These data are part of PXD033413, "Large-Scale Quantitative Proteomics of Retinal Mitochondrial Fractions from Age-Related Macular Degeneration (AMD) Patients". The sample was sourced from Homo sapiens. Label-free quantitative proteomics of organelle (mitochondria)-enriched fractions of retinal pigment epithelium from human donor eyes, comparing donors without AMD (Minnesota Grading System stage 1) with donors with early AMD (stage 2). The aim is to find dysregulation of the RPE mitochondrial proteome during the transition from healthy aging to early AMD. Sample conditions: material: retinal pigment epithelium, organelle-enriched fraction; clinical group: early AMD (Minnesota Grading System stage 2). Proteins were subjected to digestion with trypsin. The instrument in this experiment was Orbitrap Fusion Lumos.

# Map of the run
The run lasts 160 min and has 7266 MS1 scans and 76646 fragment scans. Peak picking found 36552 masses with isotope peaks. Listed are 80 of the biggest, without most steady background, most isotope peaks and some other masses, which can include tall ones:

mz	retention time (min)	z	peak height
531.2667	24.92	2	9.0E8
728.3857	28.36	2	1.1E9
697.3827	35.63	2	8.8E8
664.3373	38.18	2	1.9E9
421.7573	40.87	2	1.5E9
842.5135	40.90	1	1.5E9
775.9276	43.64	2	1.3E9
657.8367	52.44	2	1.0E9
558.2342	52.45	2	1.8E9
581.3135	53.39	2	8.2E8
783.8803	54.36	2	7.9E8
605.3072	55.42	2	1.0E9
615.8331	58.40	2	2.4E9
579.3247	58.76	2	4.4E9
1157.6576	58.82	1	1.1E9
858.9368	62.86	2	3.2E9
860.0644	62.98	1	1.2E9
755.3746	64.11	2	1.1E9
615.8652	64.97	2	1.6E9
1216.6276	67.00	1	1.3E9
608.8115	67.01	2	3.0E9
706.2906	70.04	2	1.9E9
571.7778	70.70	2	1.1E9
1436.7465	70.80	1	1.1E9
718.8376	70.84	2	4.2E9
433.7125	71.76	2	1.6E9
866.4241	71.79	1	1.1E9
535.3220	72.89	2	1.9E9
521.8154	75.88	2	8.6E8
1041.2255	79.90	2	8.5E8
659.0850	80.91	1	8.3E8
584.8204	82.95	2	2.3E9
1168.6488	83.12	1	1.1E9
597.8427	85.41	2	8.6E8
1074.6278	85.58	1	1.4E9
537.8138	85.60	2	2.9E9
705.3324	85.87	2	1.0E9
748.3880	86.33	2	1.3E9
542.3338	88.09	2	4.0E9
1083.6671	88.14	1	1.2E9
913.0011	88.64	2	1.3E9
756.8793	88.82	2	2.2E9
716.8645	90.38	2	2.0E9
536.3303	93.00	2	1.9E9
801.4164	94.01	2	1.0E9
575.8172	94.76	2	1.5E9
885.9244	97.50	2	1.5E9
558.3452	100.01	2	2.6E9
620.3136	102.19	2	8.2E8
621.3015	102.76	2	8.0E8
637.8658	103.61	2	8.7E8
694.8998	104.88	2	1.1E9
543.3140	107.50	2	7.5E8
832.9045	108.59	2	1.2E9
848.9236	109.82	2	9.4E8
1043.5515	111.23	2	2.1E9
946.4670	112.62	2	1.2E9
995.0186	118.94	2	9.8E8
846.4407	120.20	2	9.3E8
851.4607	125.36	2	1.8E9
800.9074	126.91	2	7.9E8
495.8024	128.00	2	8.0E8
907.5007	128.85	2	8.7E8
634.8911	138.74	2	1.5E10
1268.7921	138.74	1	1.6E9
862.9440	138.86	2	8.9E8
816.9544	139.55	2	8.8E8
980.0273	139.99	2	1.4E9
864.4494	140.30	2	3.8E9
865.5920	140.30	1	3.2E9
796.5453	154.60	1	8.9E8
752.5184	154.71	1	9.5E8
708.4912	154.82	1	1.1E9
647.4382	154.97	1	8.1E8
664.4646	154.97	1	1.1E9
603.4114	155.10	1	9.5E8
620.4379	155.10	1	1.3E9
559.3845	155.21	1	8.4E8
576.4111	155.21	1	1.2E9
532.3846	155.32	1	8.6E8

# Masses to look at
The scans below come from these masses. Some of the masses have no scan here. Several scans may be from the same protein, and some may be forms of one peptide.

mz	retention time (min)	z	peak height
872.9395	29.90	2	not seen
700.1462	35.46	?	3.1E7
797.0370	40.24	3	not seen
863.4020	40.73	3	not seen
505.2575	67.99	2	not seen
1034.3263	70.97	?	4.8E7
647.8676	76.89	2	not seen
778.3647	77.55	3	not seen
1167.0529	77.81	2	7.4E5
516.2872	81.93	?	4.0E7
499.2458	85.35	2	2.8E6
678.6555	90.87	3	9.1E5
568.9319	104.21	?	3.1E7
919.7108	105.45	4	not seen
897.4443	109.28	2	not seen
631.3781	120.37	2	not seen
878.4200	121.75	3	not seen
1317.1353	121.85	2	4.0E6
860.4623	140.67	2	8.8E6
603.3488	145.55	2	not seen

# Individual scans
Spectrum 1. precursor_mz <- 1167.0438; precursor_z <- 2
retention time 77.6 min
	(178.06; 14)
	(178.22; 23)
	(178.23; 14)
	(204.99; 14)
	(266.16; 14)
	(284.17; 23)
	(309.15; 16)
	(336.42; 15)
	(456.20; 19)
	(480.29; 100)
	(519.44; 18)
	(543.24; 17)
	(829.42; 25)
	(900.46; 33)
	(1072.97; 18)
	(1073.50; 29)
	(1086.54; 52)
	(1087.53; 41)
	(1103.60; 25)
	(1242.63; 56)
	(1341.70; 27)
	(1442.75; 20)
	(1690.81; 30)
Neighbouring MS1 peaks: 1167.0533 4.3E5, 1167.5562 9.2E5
Proposed peptide: TSPTQESC(cam)TVGVWAAYDPVHK, 0.90
Protein: Zinc finger FYVE domain-containing protein 1 (ZFYVE1, Q9HBF4)
Annotated peaks: 266.16 y2-H2O | 284.17 y2 | 480.29 y4 | 543.24 internal-PTQES | 829.42 y7 | 900.46 y8 | 1086.54 y9 | 1242.63 y11 | 1341.70 y12 | 1442.75 y13

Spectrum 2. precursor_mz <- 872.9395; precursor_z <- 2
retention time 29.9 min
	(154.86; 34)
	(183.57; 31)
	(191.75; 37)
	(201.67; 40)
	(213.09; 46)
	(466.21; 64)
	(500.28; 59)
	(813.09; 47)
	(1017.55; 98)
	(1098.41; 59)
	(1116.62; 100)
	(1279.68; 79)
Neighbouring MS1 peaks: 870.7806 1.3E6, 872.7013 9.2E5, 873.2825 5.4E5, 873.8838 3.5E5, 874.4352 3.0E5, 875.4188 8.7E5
Proposed peptide: AQHEYVGPTTNFRPK, 0.60; alternatively something unlisted, 0.40
Protein: E3 ubiquitin-protein ligase TRIM36 (TRIM36, Q9NQ86), if the peptide is right
Annotated peaks: 466.21 b4 | 1017.55 y9 | 1116.62 y10 | 1279.68 y11

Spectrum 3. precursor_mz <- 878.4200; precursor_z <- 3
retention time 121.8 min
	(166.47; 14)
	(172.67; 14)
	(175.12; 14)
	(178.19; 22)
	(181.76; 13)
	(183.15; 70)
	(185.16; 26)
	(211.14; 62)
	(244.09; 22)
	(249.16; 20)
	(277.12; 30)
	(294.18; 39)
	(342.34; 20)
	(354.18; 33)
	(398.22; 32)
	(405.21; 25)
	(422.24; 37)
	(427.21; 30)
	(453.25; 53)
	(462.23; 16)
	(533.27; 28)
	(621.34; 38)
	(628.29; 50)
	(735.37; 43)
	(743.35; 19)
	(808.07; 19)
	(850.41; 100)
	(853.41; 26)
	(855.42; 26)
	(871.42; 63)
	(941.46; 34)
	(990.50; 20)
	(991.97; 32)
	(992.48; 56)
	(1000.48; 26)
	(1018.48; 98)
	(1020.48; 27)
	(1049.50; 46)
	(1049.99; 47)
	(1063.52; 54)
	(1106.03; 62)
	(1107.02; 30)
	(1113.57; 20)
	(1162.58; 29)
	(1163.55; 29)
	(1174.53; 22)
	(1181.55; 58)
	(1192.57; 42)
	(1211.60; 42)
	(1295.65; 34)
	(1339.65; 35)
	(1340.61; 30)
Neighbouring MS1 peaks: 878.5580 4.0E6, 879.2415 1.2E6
Proposed peptide: LPSTGEGTQFYLFENVDNAQQFK, 0.99
Protein: Heme oxygenase 2 (HMOX2, P30519)
Annotated peaks: 183.15 a2 | 211.14 b2 | 244.09 internal-EN | 277.12 internal-FE | 294.18 y2 | 405.21 y3-NH3 | 422.24 y3 | 533.27 y4-NH3 | 621.34 y5 | 735.37 y6 | 743.35 b8 | 850.41 y7 | 853.41 b9-H2O | 871.42 b9 | 1000.48 b10-H2O | 1018.48 b10 | 1063.52 y9 | 1163.55 b11-H2O | 1181.55 b11 | 1192.57 y10

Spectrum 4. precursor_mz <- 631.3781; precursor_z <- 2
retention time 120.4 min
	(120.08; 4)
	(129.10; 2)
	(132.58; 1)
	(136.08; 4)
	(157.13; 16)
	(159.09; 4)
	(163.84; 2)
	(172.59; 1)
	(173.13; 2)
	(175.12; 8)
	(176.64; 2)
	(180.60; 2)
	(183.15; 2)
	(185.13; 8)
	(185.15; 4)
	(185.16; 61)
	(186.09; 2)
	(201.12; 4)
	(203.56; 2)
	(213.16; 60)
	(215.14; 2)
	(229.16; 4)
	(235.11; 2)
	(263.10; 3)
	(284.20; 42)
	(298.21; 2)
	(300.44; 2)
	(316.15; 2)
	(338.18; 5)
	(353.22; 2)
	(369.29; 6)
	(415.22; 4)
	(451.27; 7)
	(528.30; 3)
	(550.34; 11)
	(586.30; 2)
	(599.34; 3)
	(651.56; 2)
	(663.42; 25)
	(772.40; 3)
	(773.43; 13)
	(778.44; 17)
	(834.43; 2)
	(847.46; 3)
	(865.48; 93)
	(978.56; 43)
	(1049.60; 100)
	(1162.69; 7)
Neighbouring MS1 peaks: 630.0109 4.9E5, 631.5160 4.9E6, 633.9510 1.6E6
Proposed peptide: VLAISDLVIYR, 0.99
Protein: Zinc finger FYVE domain-containing protein 1 (ZFYVE1, Q9HBF4)
Annotated peaks: 136.08 immonium Y | 157.13 internal-LA-CO | 173.13 internal-IS-CO | 175.12 y1 | 185.13 internal-LA | 185.16 a2 | 201.12 internal-IS | 213.16 b2 | 284.20 b3 | 298.21 internal-LAI | 338.18 y2 | 415.22 internal-SDLV | 451.27 y3 | 550.34 y4 | 599.34 b6 | 663.42 y5 | 778.44 y6 | 847.46 y7-H2O | 865.48 y7 | 978.56 y8 | 1049.60 y9 | 1162.69 y10

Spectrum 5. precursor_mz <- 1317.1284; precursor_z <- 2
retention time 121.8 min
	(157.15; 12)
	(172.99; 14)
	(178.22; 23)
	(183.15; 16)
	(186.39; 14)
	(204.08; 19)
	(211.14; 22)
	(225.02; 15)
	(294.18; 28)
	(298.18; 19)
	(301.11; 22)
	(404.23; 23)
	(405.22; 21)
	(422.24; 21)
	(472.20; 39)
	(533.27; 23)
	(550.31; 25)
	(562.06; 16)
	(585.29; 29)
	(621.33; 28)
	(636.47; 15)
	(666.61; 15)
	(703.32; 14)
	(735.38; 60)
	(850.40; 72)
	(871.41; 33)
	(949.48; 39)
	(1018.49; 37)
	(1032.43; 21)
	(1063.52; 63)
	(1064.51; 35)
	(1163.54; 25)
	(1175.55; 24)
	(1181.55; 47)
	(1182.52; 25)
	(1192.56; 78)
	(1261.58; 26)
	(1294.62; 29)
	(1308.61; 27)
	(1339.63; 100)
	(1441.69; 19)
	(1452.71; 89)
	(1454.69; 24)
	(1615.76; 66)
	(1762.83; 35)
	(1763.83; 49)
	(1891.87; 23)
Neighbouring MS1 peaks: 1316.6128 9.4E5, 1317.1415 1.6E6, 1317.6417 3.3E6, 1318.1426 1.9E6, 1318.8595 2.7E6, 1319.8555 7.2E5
Same neutral mass as scan 3, in a different charge state and at about the same time. Shared peaks include scan 3's b11, y2, y3, y5, y6, y7, y9 and y10.
Proposed peptide: LPSTGEGTQFYLFENVDNAQQFK, 0.98
Protein: Heme oxygenase 2 (HMOX2, P30519)
Annotated peaks: 183.15 a2 | 211.14 b2 | 294.18 y2 | 298.18 b3 | 301.11 internal-DNA | 404.23 y3-H2O | 405.22 y3-NH3 | 422.24 y3 | 472.20 internal-PSTGE | 533.27 y4-NH3 | 550.31 y4 | 585.29 b6 | 621.33 y5 | 735.38 y6 | 850.40 y7 | 871.41 b9 | 949.48 y8 | 1018.49 b10 | 1063.52 y9 | 1163.54 b11-H2O | 1175.55 y10-NH3 | 1181.55 b11 | 1192.56 y10 | 1294.62 b12 | 1308.61 precursor-NH3^2+ | 1339.63 y11 | 1441.69 b13 | 1452.71 y12 | 1615.76 y13 | 1762.83 y14 | 1763.83 y14 iso1

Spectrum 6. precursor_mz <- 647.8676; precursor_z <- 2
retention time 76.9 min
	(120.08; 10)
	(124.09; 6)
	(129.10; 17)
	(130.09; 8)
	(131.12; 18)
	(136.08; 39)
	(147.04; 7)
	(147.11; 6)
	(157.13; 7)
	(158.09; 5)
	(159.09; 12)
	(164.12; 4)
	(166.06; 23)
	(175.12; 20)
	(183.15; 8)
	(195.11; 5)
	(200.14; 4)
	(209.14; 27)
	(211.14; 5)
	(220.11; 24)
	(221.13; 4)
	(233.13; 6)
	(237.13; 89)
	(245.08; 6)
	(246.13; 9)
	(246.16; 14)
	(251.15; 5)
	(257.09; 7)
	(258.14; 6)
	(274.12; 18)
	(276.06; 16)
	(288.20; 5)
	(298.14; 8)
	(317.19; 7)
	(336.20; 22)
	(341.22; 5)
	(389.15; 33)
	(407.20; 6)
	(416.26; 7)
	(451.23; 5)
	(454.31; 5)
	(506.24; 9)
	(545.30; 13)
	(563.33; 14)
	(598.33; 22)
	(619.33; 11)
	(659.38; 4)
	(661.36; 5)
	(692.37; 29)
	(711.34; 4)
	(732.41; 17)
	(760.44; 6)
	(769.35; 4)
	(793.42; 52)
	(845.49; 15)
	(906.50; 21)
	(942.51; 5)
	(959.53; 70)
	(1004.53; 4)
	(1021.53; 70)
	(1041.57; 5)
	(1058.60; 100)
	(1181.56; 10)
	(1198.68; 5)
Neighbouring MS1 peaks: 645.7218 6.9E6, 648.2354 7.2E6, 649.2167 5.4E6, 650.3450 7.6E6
Proposed peptide: VHVNLLLMEAR, 0.99
Protein: Sestrin-3 (SESN3, P58005)
Annotated peaks: 158.09 y1-NH3 | 175.12 y1 | 209.14 a2 | 237.13 b2 | 246.16 y2 | 336.20 b3 | 341.22 internal-NLL | 506.24 y4 | 563.33 b5 | 598.33 y10^2+ | 619.33 y5 | 659.38 b6-NH3 | 732.41 y6 | 845.49 y7 | 942.51 y8-NH3 | 959.53 y8 | 1041.57 y9-NH3 | 1058.60 y9
Likely interfering peptide: LC(cam)DLTFEQIR/2 at m/z 647.83, with 274.12 b2 | 288.20 y2 | 389.15 b3 | 416.26 y3 | 545.30 y4 | 692.37 y5 | 793.42 y6 | 906.50 y7 | 1021.53 y8 | 1181.56 y9

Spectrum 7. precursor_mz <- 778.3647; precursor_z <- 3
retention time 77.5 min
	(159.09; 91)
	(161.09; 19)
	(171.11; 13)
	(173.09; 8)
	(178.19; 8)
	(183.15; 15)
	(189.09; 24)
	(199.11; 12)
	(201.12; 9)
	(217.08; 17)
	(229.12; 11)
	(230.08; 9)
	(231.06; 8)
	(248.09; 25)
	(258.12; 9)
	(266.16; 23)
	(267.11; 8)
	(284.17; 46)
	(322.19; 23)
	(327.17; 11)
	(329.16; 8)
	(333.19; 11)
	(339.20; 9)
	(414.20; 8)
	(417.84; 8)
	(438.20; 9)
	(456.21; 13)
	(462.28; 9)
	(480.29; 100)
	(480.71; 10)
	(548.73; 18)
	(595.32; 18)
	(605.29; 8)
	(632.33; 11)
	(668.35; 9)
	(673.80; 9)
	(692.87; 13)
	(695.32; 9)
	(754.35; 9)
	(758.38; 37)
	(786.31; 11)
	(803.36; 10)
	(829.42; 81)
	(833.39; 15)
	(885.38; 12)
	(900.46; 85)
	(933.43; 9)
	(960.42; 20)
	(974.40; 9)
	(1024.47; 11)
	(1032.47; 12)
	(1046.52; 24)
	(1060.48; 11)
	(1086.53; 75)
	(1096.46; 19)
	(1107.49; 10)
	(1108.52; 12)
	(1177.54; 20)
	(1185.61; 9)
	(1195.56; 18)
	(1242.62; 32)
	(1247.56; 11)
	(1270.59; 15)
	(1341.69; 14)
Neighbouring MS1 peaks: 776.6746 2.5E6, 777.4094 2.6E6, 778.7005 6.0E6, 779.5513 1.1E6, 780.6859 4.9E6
Same neutral mass as scan 1, at another charge and at about the same time. Recurring here: that scan's y2, y4, y7, y8, y9, y11 and y12.
Proposed peptide: TSPTQESC(cam)TVGVWAAYDPVHK, 0.99
Protein: Zinc finger FYVE domain-containing protein 1 (ZFYVE1, Q9HBF4)
Annotated peaks: 159.09 immonium W | 161.09 a2 | 171.11 internal-PT-CO | 189.09 b2 | 199.11 internal-PT | 201.12 internal-TV | 217.08 internal-ES | 258.12 internal-WA | 266.16 y2-H2O | 284.17 y2 | 327.17 internal-PTQ | 329.16 internal-WAA | 456.21 internal-PTQE | 462.28 y4-H2O | 480.29 y4 | 595.32 y5 | 758.38 y6 | 829.42 y7 | 900.46 y8 | 1024.47 y18^2+ | 1086.53 y9 | 1185.61 y10 | 1242.62 y11 | 1247.56 b12 | 1341.69 y12

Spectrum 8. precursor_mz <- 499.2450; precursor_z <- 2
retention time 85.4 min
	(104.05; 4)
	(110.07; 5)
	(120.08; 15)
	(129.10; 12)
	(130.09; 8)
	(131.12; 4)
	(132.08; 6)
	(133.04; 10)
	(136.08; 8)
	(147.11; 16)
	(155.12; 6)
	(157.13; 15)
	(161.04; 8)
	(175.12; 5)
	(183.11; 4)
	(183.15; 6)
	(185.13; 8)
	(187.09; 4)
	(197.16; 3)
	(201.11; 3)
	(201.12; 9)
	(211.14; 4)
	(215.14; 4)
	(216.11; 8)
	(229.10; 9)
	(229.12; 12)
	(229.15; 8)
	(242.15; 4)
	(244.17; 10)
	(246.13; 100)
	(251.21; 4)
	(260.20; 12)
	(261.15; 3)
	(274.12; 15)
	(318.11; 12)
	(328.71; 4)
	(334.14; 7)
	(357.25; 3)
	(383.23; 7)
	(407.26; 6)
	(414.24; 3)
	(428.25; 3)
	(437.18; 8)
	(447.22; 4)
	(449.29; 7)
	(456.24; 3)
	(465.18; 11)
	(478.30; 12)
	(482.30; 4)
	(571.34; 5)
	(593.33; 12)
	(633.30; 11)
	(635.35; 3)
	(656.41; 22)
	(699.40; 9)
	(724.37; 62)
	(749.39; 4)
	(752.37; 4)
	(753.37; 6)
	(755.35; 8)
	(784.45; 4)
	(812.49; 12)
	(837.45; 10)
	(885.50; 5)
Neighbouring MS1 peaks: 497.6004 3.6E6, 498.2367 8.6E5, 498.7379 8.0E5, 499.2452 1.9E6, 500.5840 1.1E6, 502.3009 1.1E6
Proposed peptide: C(cam)IMDAFIK, 0.99
Protein: VPS35 endosomal protein-sorting factor-like (VPS35L, Q7Z3J2)
Annotated peaks: 104.05 immonium M | 120.08 immonium F | 129.10 y1-H2O | 130.09 y1-NH3 | 133.04 a1 | 147.11 y1 | 246.13 a2 | 260.20 y2 | 274.12 b2 | 318.11 internal-MDA | 334.14 internal-DAF | 407.26 y3 | 447.22 internal-DAFI | 465.18 internal-MDAF | 478.30 y4 | 593.33 y5 | 724.37 y6 | 837.45 y7

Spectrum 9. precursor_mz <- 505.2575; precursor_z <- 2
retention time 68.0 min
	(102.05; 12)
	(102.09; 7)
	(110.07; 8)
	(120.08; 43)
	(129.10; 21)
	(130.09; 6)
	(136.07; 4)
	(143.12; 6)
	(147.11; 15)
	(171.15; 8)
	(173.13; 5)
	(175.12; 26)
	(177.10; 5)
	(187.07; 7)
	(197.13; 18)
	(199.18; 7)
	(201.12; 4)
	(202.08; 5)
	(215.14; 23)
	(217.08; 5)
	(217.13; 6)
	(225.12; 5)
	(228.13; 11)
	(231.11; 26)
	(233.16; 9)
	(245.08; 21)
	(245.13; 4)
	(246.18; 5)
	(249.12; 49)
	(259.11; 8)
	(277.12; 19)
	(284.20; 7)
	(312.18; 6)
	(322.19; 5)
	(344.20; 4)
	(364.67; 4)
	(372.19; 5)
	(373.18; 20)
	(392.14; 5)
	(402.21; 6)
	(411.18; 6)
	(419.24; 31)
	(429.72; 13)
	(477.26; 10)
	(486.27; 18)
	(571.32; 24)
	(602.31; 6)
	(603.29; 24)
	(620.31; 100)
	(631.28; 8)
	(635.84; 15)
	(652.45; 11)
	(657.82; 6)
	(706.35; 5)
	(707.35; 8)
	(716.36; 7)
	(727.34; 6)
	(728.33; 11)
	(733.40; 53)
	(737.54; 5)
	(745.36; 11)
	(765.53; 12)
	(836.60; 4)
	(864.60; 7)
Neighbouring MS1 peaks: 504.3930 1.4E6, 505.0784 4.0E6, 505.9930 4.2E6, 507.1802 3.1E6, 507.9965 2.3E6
Proposed peptide: EFINSPFR, 0.99
Protein: Transient receptor potential cation channel subfamily V member 4 (TRPV4, Q9HBA0)
Annotated peaks: 102.05 a1 | 120.08 immonium F | 175.12 y1 | 202.08 internal-NS | 228.13 internal-IN | 245.13 y4-NH3^2+ | 249.12 a2 | 259.11 b2-H2O | 277.12 b2 | 322.19 y2 | 372.19 b3-H2O | 402.21 y3-NH3 | 419.24 y3 | 602.31 y5-H2O | 603.29 y5-NH3 | 620.31 y5 | 733.40 y6

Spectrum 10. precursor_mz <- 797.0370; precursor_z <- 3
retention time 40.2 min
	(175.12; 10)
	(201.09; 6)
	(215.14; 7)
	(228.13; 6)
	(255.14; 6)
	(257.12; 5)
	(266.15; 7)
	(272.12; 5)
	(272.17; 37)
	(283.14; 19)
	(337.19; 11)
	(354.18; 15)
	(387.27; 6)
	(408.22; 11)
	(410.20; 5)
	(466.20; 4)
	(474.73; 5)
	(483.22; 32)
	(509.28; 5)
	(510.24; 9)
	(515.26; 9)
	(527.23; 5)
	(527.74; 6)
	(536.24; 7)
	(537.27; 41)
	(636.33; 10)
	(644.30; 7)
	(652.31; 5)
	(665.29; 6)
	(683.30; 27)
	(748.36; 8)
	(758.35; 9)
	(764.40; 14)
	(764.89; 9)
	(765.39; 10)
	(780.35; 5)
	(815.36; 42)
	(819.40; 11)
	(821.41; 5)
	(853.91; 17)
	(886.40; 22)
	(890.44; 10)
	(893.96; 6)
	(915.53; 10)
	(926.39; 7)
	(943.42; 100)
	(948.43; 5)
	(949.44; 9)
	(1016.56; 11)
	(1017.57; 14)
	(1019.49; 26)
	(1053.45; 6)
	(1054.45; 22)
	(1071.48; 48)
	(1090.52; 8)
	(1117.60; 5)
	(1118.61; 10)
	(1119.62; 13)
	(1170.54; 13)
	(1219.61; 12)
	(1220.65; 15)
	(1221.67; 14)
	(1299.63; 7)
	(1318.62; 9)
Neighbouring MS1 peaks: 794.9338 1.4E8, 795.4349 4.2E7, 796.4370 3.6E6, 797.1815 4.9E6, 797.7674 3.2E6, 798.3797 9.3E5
Proposed peptide: EAPGQAEPPAAAEVQGAGNENEPR, 0.98
Protein: Na(+)/H(+) exchange regulatory cofactor NHE-RF1 (NHERF1, O14745)
Annotated peaks: 175.12 y1 | 201.09 b2 | 228.13 internal-VQ | 255.14 y2-NH3 | 257.12 internal-GQA | 266.15 internal-PPA | 272.12 internal-AAE | 272.17 y2 | 283.14 internal-PGQ | 337.19 internal-PPAA | 354.18 internal-APGQ | 408.22 internal-PPAAA | 483.22 b5 | 515.26 y4 | 536.24 y10^2+ | 537.27 internal-PPAAAE | 644.30 y5 | 665.29 b7-H2O | 683.30 b7 | 780.35 b8 | 815.36 y7 | 853.91 y17^2+ | 886.40 y8 | 926.39 y9-NH3 | 943.42 y9 | 948.43 b10 | 1019.49 b11 | 1054.45 y10-NH3 | 1071.48 y10 | 1090.52 b12 | 1170.54 y11 | 1318.62 b14

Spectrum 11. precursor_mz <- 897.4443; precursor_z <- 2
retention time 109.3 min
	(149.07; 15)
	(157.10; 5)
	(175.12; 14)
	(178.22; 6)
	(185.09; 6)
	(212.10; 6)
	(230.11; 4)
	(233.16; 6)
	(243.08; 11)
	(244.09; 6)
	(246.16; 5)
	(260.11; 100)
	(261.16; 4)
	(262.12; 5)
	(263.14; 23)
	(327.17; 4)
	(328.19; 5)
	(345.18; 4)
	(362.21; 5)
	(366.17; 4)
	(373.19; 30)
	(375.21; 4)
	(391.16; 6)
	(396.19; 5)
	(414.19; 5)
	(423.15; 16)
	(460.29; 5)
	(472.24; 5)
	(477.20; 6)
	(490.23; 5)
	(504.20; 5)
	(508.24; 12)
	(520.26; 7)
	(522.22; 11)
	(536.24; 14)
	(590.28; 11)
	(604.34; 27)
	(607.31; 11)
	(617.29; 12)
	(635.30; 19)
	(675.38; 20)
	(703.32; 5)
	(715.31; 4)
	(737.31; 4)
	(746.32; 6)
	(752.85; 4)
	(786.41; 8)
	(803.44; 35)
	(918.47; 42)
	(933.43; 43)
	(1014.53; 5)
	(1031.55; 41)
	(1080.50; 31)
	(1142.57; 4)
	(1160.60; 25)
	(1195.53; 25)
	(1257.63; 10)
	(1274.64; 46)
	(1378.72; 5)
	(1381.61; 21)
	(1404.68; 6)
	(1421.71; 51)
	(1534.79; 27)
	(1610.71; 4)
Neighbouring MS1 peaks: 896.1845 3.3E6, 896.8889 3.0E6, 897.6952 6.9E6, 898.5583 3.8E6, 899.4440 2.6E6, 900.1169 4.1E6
Proposed peptide: MQIFNELDQAGSTLAR, 0.99
Protein: Heme oxygenase 2 (HMOX2, P30519)
Annotated peaks: 175.12 y1 | 233.16 internal-IF-CO | 243.08 b2-NH3 | 244.09 internal-NE | 246.16 y2 | 260.11 b2 | 261.16 internal-IF | 262.12 internal-FN | 373.19 b3 | 375.21 internal-IFN | 391.16 internal-FNE | 460.29 y4 | 520.26 b4 | 604.34 y6 | 675.38 y7 | 746.32 b6-NH3 | 786.41 y8-NH3 | 803.44 y8 | 918.47 y9 | 1014.53 y10-NH3 | 1031.55 y10 | 1142.57 y11-H2O | 1160.60 y11 | 1257.63 y12-NH3 | 1274.64 y12 | 1404.68 y13-NH3 | 1421.71 y13 | 1534.79 y14

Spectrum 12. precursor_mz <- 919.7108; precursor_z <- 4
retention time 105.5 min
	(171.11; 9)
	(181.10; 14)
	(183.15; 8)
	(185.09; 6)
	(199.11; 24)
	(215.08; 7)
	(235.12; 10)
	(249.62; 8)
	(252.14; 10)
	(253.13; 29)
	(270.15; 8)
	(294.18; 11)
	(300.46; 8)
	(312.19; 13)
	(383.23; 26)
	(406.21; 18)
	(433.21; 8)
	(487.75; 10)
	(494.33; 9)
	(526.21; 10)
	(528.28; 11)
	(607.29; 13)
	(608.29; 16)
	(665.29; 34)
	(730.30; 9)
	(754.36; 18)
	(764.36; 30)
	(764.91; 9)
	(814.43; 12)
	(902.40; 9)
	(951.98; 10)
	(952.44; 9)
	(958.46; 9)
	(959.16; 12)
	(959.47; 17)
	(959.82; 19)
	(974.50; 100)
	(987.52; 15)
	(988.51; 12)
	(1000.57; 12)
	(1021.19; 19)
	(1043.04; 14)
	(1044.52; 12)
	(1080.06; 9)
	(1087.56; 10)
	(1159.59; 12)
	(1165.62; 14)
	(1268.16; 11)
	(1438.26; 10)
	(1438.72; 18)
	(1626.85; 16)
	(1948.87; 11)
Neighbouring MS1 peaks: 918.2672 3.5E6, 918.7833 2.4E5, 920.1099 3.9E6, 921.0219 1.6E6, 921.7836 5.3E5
Proposed peptide: YAPTIAPSPEDGFEVQPLHPDKAQIPIVGSN(deam)GSSR, 0.85; alternatively something unlisted, 0.15
Protein: Sodium- and chloride-dependent glycine transporter 1 (SLC6A9, P48067)
Annotated peaks: 252.14 internal-APT-H2O | 270.15 internal-APT | 294.18 internal-PTI-H2O | 312.19 internal-PTI | 383.23 internal-APTI | 406.21 y4 | 433.21 b4 | 487.75 y10^2+ | 526.21 internal-PSPED | 528.28 b5-H2O | 665.29 y7 | 764.36 y8 | 959.16 y27^3+ | 974.50 y10 | 987.52 y19^2+ | 1043.04 y20-NH3^2+ | 1087.56 y11 | 1165.62 y22^2+ | 1626.85 y16

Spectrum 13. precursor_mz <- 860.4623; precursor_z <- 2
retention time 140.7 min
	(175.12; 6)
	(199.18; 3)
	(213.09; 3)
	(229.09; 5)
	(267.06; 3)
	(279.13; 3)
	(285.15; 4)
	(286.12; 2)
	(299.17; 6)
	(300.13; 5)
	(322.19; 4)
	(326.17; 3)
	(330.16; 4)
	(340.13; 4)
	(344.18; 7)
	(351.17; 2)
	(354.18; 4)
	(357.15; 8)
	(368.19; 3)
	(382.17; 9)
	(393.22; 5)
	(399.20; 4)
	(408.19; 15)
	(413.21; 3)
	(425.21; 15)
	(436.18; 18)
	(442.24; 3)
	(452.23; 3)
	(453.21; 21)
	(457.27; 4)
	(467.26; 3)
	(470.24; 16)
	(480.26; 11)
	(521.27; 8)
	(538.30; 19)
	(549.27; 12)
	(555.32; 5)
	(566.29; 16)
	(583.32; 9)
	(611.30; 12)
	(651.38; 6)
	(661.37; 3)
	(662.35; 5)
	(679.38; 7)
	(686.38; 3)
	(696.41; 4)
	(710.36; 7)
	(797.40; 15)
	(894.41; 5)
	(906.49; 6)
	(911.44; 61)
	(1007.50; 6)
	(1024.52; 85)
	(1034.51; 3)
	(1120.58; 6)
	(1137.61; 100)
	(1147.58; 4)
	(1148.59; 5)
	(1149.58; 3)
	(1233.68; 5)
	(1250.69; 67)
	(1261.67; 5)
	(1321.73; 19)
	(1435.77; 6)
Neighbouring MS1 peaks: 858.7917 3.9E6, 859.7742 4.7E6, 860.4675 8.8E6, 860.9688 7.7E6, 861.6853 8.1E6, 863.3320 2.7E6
Proposed peptide: LGNNALLLNSVMSAFR, 0.99
Protein: VPS35 endosomal protein-sorting factor-like (VPS35L, Q7Z3J2)
Annotated peaks: 175.12 y1 | 229.09 internal-NN | 285.15 b3 | 286.12 internal-GNN | 299.17 internal-NAL | 300.13 internal-NNA | 322.19 y2 | 357.15 internal-GNNA | 382.17 b4-NH3 | 393.22 y3 | 399.20 b4 | 413.21 internal-NNAL | 442.24 a5 | 453.21 b5-NH3 | 470.24 b5 | 480.26 y4 | 555.32 a6 | 566.29 b6-NH3 | 583.32 b6 | 611.30 y5 | 661.37 y12^2+ | 679.38 b7-NH3 | 696.41 b7 | 710.36 y6 | 797.40 y7 | 894.41 y8-NH3 | 911.44 y8 | 1007.50 y9-NH3 | 1024.52 y9 | 1120.58 y10-NH3 | 1137.61 y10 | 1250.69 y11 | 1321.73 y12 | 1435.77 y13

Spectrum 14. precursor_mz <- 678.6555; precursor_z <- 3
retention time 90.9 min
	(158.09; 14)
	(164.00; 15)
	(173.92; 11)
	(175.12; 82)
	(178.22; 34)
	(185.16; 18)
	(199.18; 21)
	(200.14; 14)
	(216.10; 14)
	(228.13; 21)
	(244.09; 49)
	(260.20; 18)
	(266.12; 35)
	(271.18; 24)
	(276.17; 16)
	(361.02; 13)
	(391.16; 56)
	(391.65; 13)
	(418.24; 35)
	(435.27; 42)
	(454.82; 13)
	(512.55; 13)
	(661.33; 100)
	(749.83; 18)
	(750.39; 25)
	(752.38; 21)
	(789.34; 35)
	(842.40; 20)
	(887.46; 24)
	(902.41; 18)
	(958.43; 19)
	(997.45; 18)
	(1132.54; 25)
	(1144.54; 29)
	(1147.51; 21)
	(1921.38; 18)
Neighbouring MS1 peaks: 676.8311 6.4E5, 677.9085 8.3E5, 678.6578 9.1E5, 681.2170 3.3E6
Proposed peptide: HQC(cam)SYLINMHVDEFLK, 0.90
Protein: Sestrin-3 (SESN3, P58005)
Annotated peaks: 260.20 y2 | 266.12 b2 | 749.83 b12^2+ | 750.39 y6 | 752.38 y12-H2O^2+ | 789.34 b6 | 887.46 y7 | 902.41 b7 | 1132.54 y9 | 1147.51 b9

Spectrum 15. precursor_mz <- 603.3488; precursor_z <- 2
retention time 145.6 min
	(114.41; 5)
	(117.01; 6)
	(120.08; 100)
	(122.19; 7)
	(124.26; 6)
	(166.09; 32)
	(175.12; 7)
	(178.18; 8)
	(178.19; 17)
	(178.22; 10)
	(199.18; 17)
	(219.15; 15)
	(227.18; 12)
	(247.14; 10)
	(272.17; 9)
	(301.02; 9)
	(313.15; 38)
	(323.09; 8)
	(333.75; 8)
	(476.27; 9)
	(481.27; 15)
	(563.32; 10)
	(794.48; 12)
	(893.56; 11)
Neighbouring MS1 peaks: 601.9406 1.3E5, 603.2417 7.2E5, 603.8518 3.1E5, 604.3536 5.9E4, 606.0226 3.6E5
Proposed peptide: LISPNLGVVFF, 0.85; alternatively something unlisted, 0.15
Protein: Microtubule-associated protein 1S (MAP1S, Q66K74)
Annotated peaks: 120.08 immonium F | 166.09 y1 | 199.18 a2 | 219.15 internal-VF-CO | 227.18 b2 | 247.14 internal-VF | 313.15 y2 | 481.27 internal-PNLGV | 794.48 b8

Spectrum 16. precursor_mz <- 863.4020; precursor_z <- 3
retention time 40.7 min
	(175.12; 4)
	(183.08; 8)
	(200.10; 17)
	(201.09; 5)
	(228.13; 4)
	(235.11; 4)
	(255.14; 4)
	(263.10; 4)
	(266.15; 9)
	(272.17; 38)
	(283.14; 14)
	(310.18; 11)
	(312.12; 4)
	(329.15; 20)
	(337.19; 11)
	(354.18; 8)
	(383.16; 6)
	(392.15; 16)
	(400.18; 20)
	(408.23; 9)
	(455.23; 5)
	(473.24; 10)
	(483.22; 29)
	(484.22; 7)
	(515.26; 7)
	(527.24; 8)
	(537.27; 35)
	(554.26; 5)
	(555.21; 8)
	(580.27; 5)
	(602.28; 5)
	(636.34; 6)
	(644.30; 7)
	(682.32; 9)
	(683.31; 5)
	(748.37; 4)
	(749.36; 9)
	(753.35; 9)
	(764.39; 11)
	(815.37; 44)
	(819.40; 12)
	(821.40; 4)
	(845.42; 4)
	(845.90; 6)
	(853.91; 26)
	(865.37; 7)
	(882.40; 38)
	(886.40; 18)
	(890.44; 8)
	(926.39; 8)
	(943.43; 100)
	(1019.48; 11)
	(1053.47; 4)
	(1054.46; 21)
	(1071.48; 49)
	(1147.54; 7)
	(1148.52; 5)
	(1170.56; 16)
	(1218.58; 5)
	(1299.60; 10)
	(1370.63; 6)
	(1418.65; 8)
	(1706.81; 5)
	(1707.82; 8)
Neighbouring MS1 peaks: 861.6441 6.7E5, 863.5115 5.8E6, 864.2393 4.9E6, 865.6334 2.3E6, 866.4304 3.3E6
Relative to scan 10, this peptide measures about 199.09 Da heavier. The peaks in common include scan 10's y4, y5, y7, y8, y9, y10, y11 and y17^2+. Shifted by that mass: scan 10's b2 to 400.18 (b4 here), b5 to 682.32 (b7 here), b7 to 882.40 (b9 here), b10 to 1147.54 (b12 here), b11 to 1218.58 (b13 here).
Proposed peptide: AQEAPGQAEPPAAAEVQGAGNENEPR, 0.99
Protein: Na(+)/H(+) exchange regulatory cofactor NHE-RF1 (NHERF1, O14745)
Annotated peaks: 175.12 y1 | 183.08 b2-NH3 | 200.10 b2 | 201.09 internal-EA | 228.13 internal-VQ | 255.14 y2-NH3 | 266.15 internal-PPA | 272.17 y2 | 283.14 internal-PGQ | 312.12 b3-NH3 | 329.15 b3 | 337.19 internal-PPAA | 354.18 internal-APGQ | 383.16 b4-NH3 | 400.18 b4 | 408.23 internal-PPAAA | 483.22 internal-PGQAE | 515.26 y4 | 527.24 y10-H2O^2+ | 537.27 internal-PPAAAE | 554.26 b6 | 580.27 internal-PGQAEP | 644.30 y5 | 682.32 b7 | 753.35 b8 | 815.37 y7 | 853.91 y17^2+ | 865.37 b9-NH3 | 882.40 b9 | 886.40 y8 | 926.39 y9-NH3 | 943.43 y9 | 1053.47 y10-H2O | 1054.46 y10-NH3 | 1071.48 y10 | 1147.54 b12 | 1170.56 y11 | 1218.58 b13 | 1299.60 y12 | 1370.63 y13 | 1418.65 b15 | 1706.81 y17 | 1707.82 y17 iso1

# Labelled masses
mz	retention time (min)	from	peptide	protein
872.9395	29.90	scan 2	AQHEYVGPTTNFRPK (uncertain)	TRIM36, if the peptide is right
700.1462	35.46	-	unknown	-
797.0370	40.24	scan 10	EAPGQAEPPAAAEVQGAGNENEPR	NHERF1
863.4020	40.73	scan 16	AQEAPGQAEPPAAAEVQGAGNENEPR	NHERF1
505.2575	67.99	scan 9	EFINSPFR	TRPV4
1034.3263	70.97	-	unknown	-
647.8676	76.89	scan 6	VHVNLLLMEAR	SESN3
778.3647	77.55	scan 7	TSPTQESC(cam)TVGVWAAYDPVHK	ZFYVE1
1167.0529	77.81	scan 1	TSPTQESC(cam)TVGVWAAYDPVHK	ZFYVE1
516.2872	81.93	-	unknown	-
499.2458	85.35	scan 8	C(cam)IMDAFIK	VPS35L
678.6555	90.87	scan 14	HQC(cam)SYLINMHVDEFLK	SESN3
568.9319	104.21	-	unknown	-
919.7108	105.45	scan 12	YAPTIAPSPEDGFEVQPLHPDKAQIPIVGSN(deam)GSSR	SLC6A9
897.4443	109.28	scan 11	MQIFNELDQAGSTLAR	HMOX2
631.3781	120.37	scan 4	VLAISDLVIYR	ZFYVE1
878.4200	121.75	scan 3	LPSTGEGTQFYLFENVDNAQQFK	HMOX2
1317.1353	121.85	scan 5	LPSTGEGTQFYLFENVDNAQQFK	HMOX2
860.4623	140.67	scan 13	LGNNALLLNSVMSAFR	VPS35L
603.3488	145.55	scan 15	LISPNLGVVFF	MAP1S

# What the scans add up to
- Scans 1, 4 and 7: 2 peptides of Zinc finger FYVE domain-containing protein 1 (ZFYVE1, Q9HBF4). These scans cover residues 210-230 and 256-266 of its 777 residues.
- Scans 3, 5 and 11: 2 peptides of Heme oxygenase 2 (HMOX2, P30519). These scans cover residues 177-199 and 231-246 of its 316 residues.
- Scans 6 and 14: 2 peptides of Sestrin-3 (SESN3, P58005). These scans cover residues 119-134 and 465-475 of its 492 residues.
- Scans 8 and 13: 2 peptides of VPS35 endosomal protein-sorting factor-like (VPS35L, Q7Z3J2). These scans cover residues 421-436 and 588-595 of its 963 residues.
- Scans 10 and 16: 2 peptides of Na(+)/H(+) exchange regulatory cofactor NHE-RF1 (NHERF1, O14745). These scans cover residues 113-138 of its 358 residues.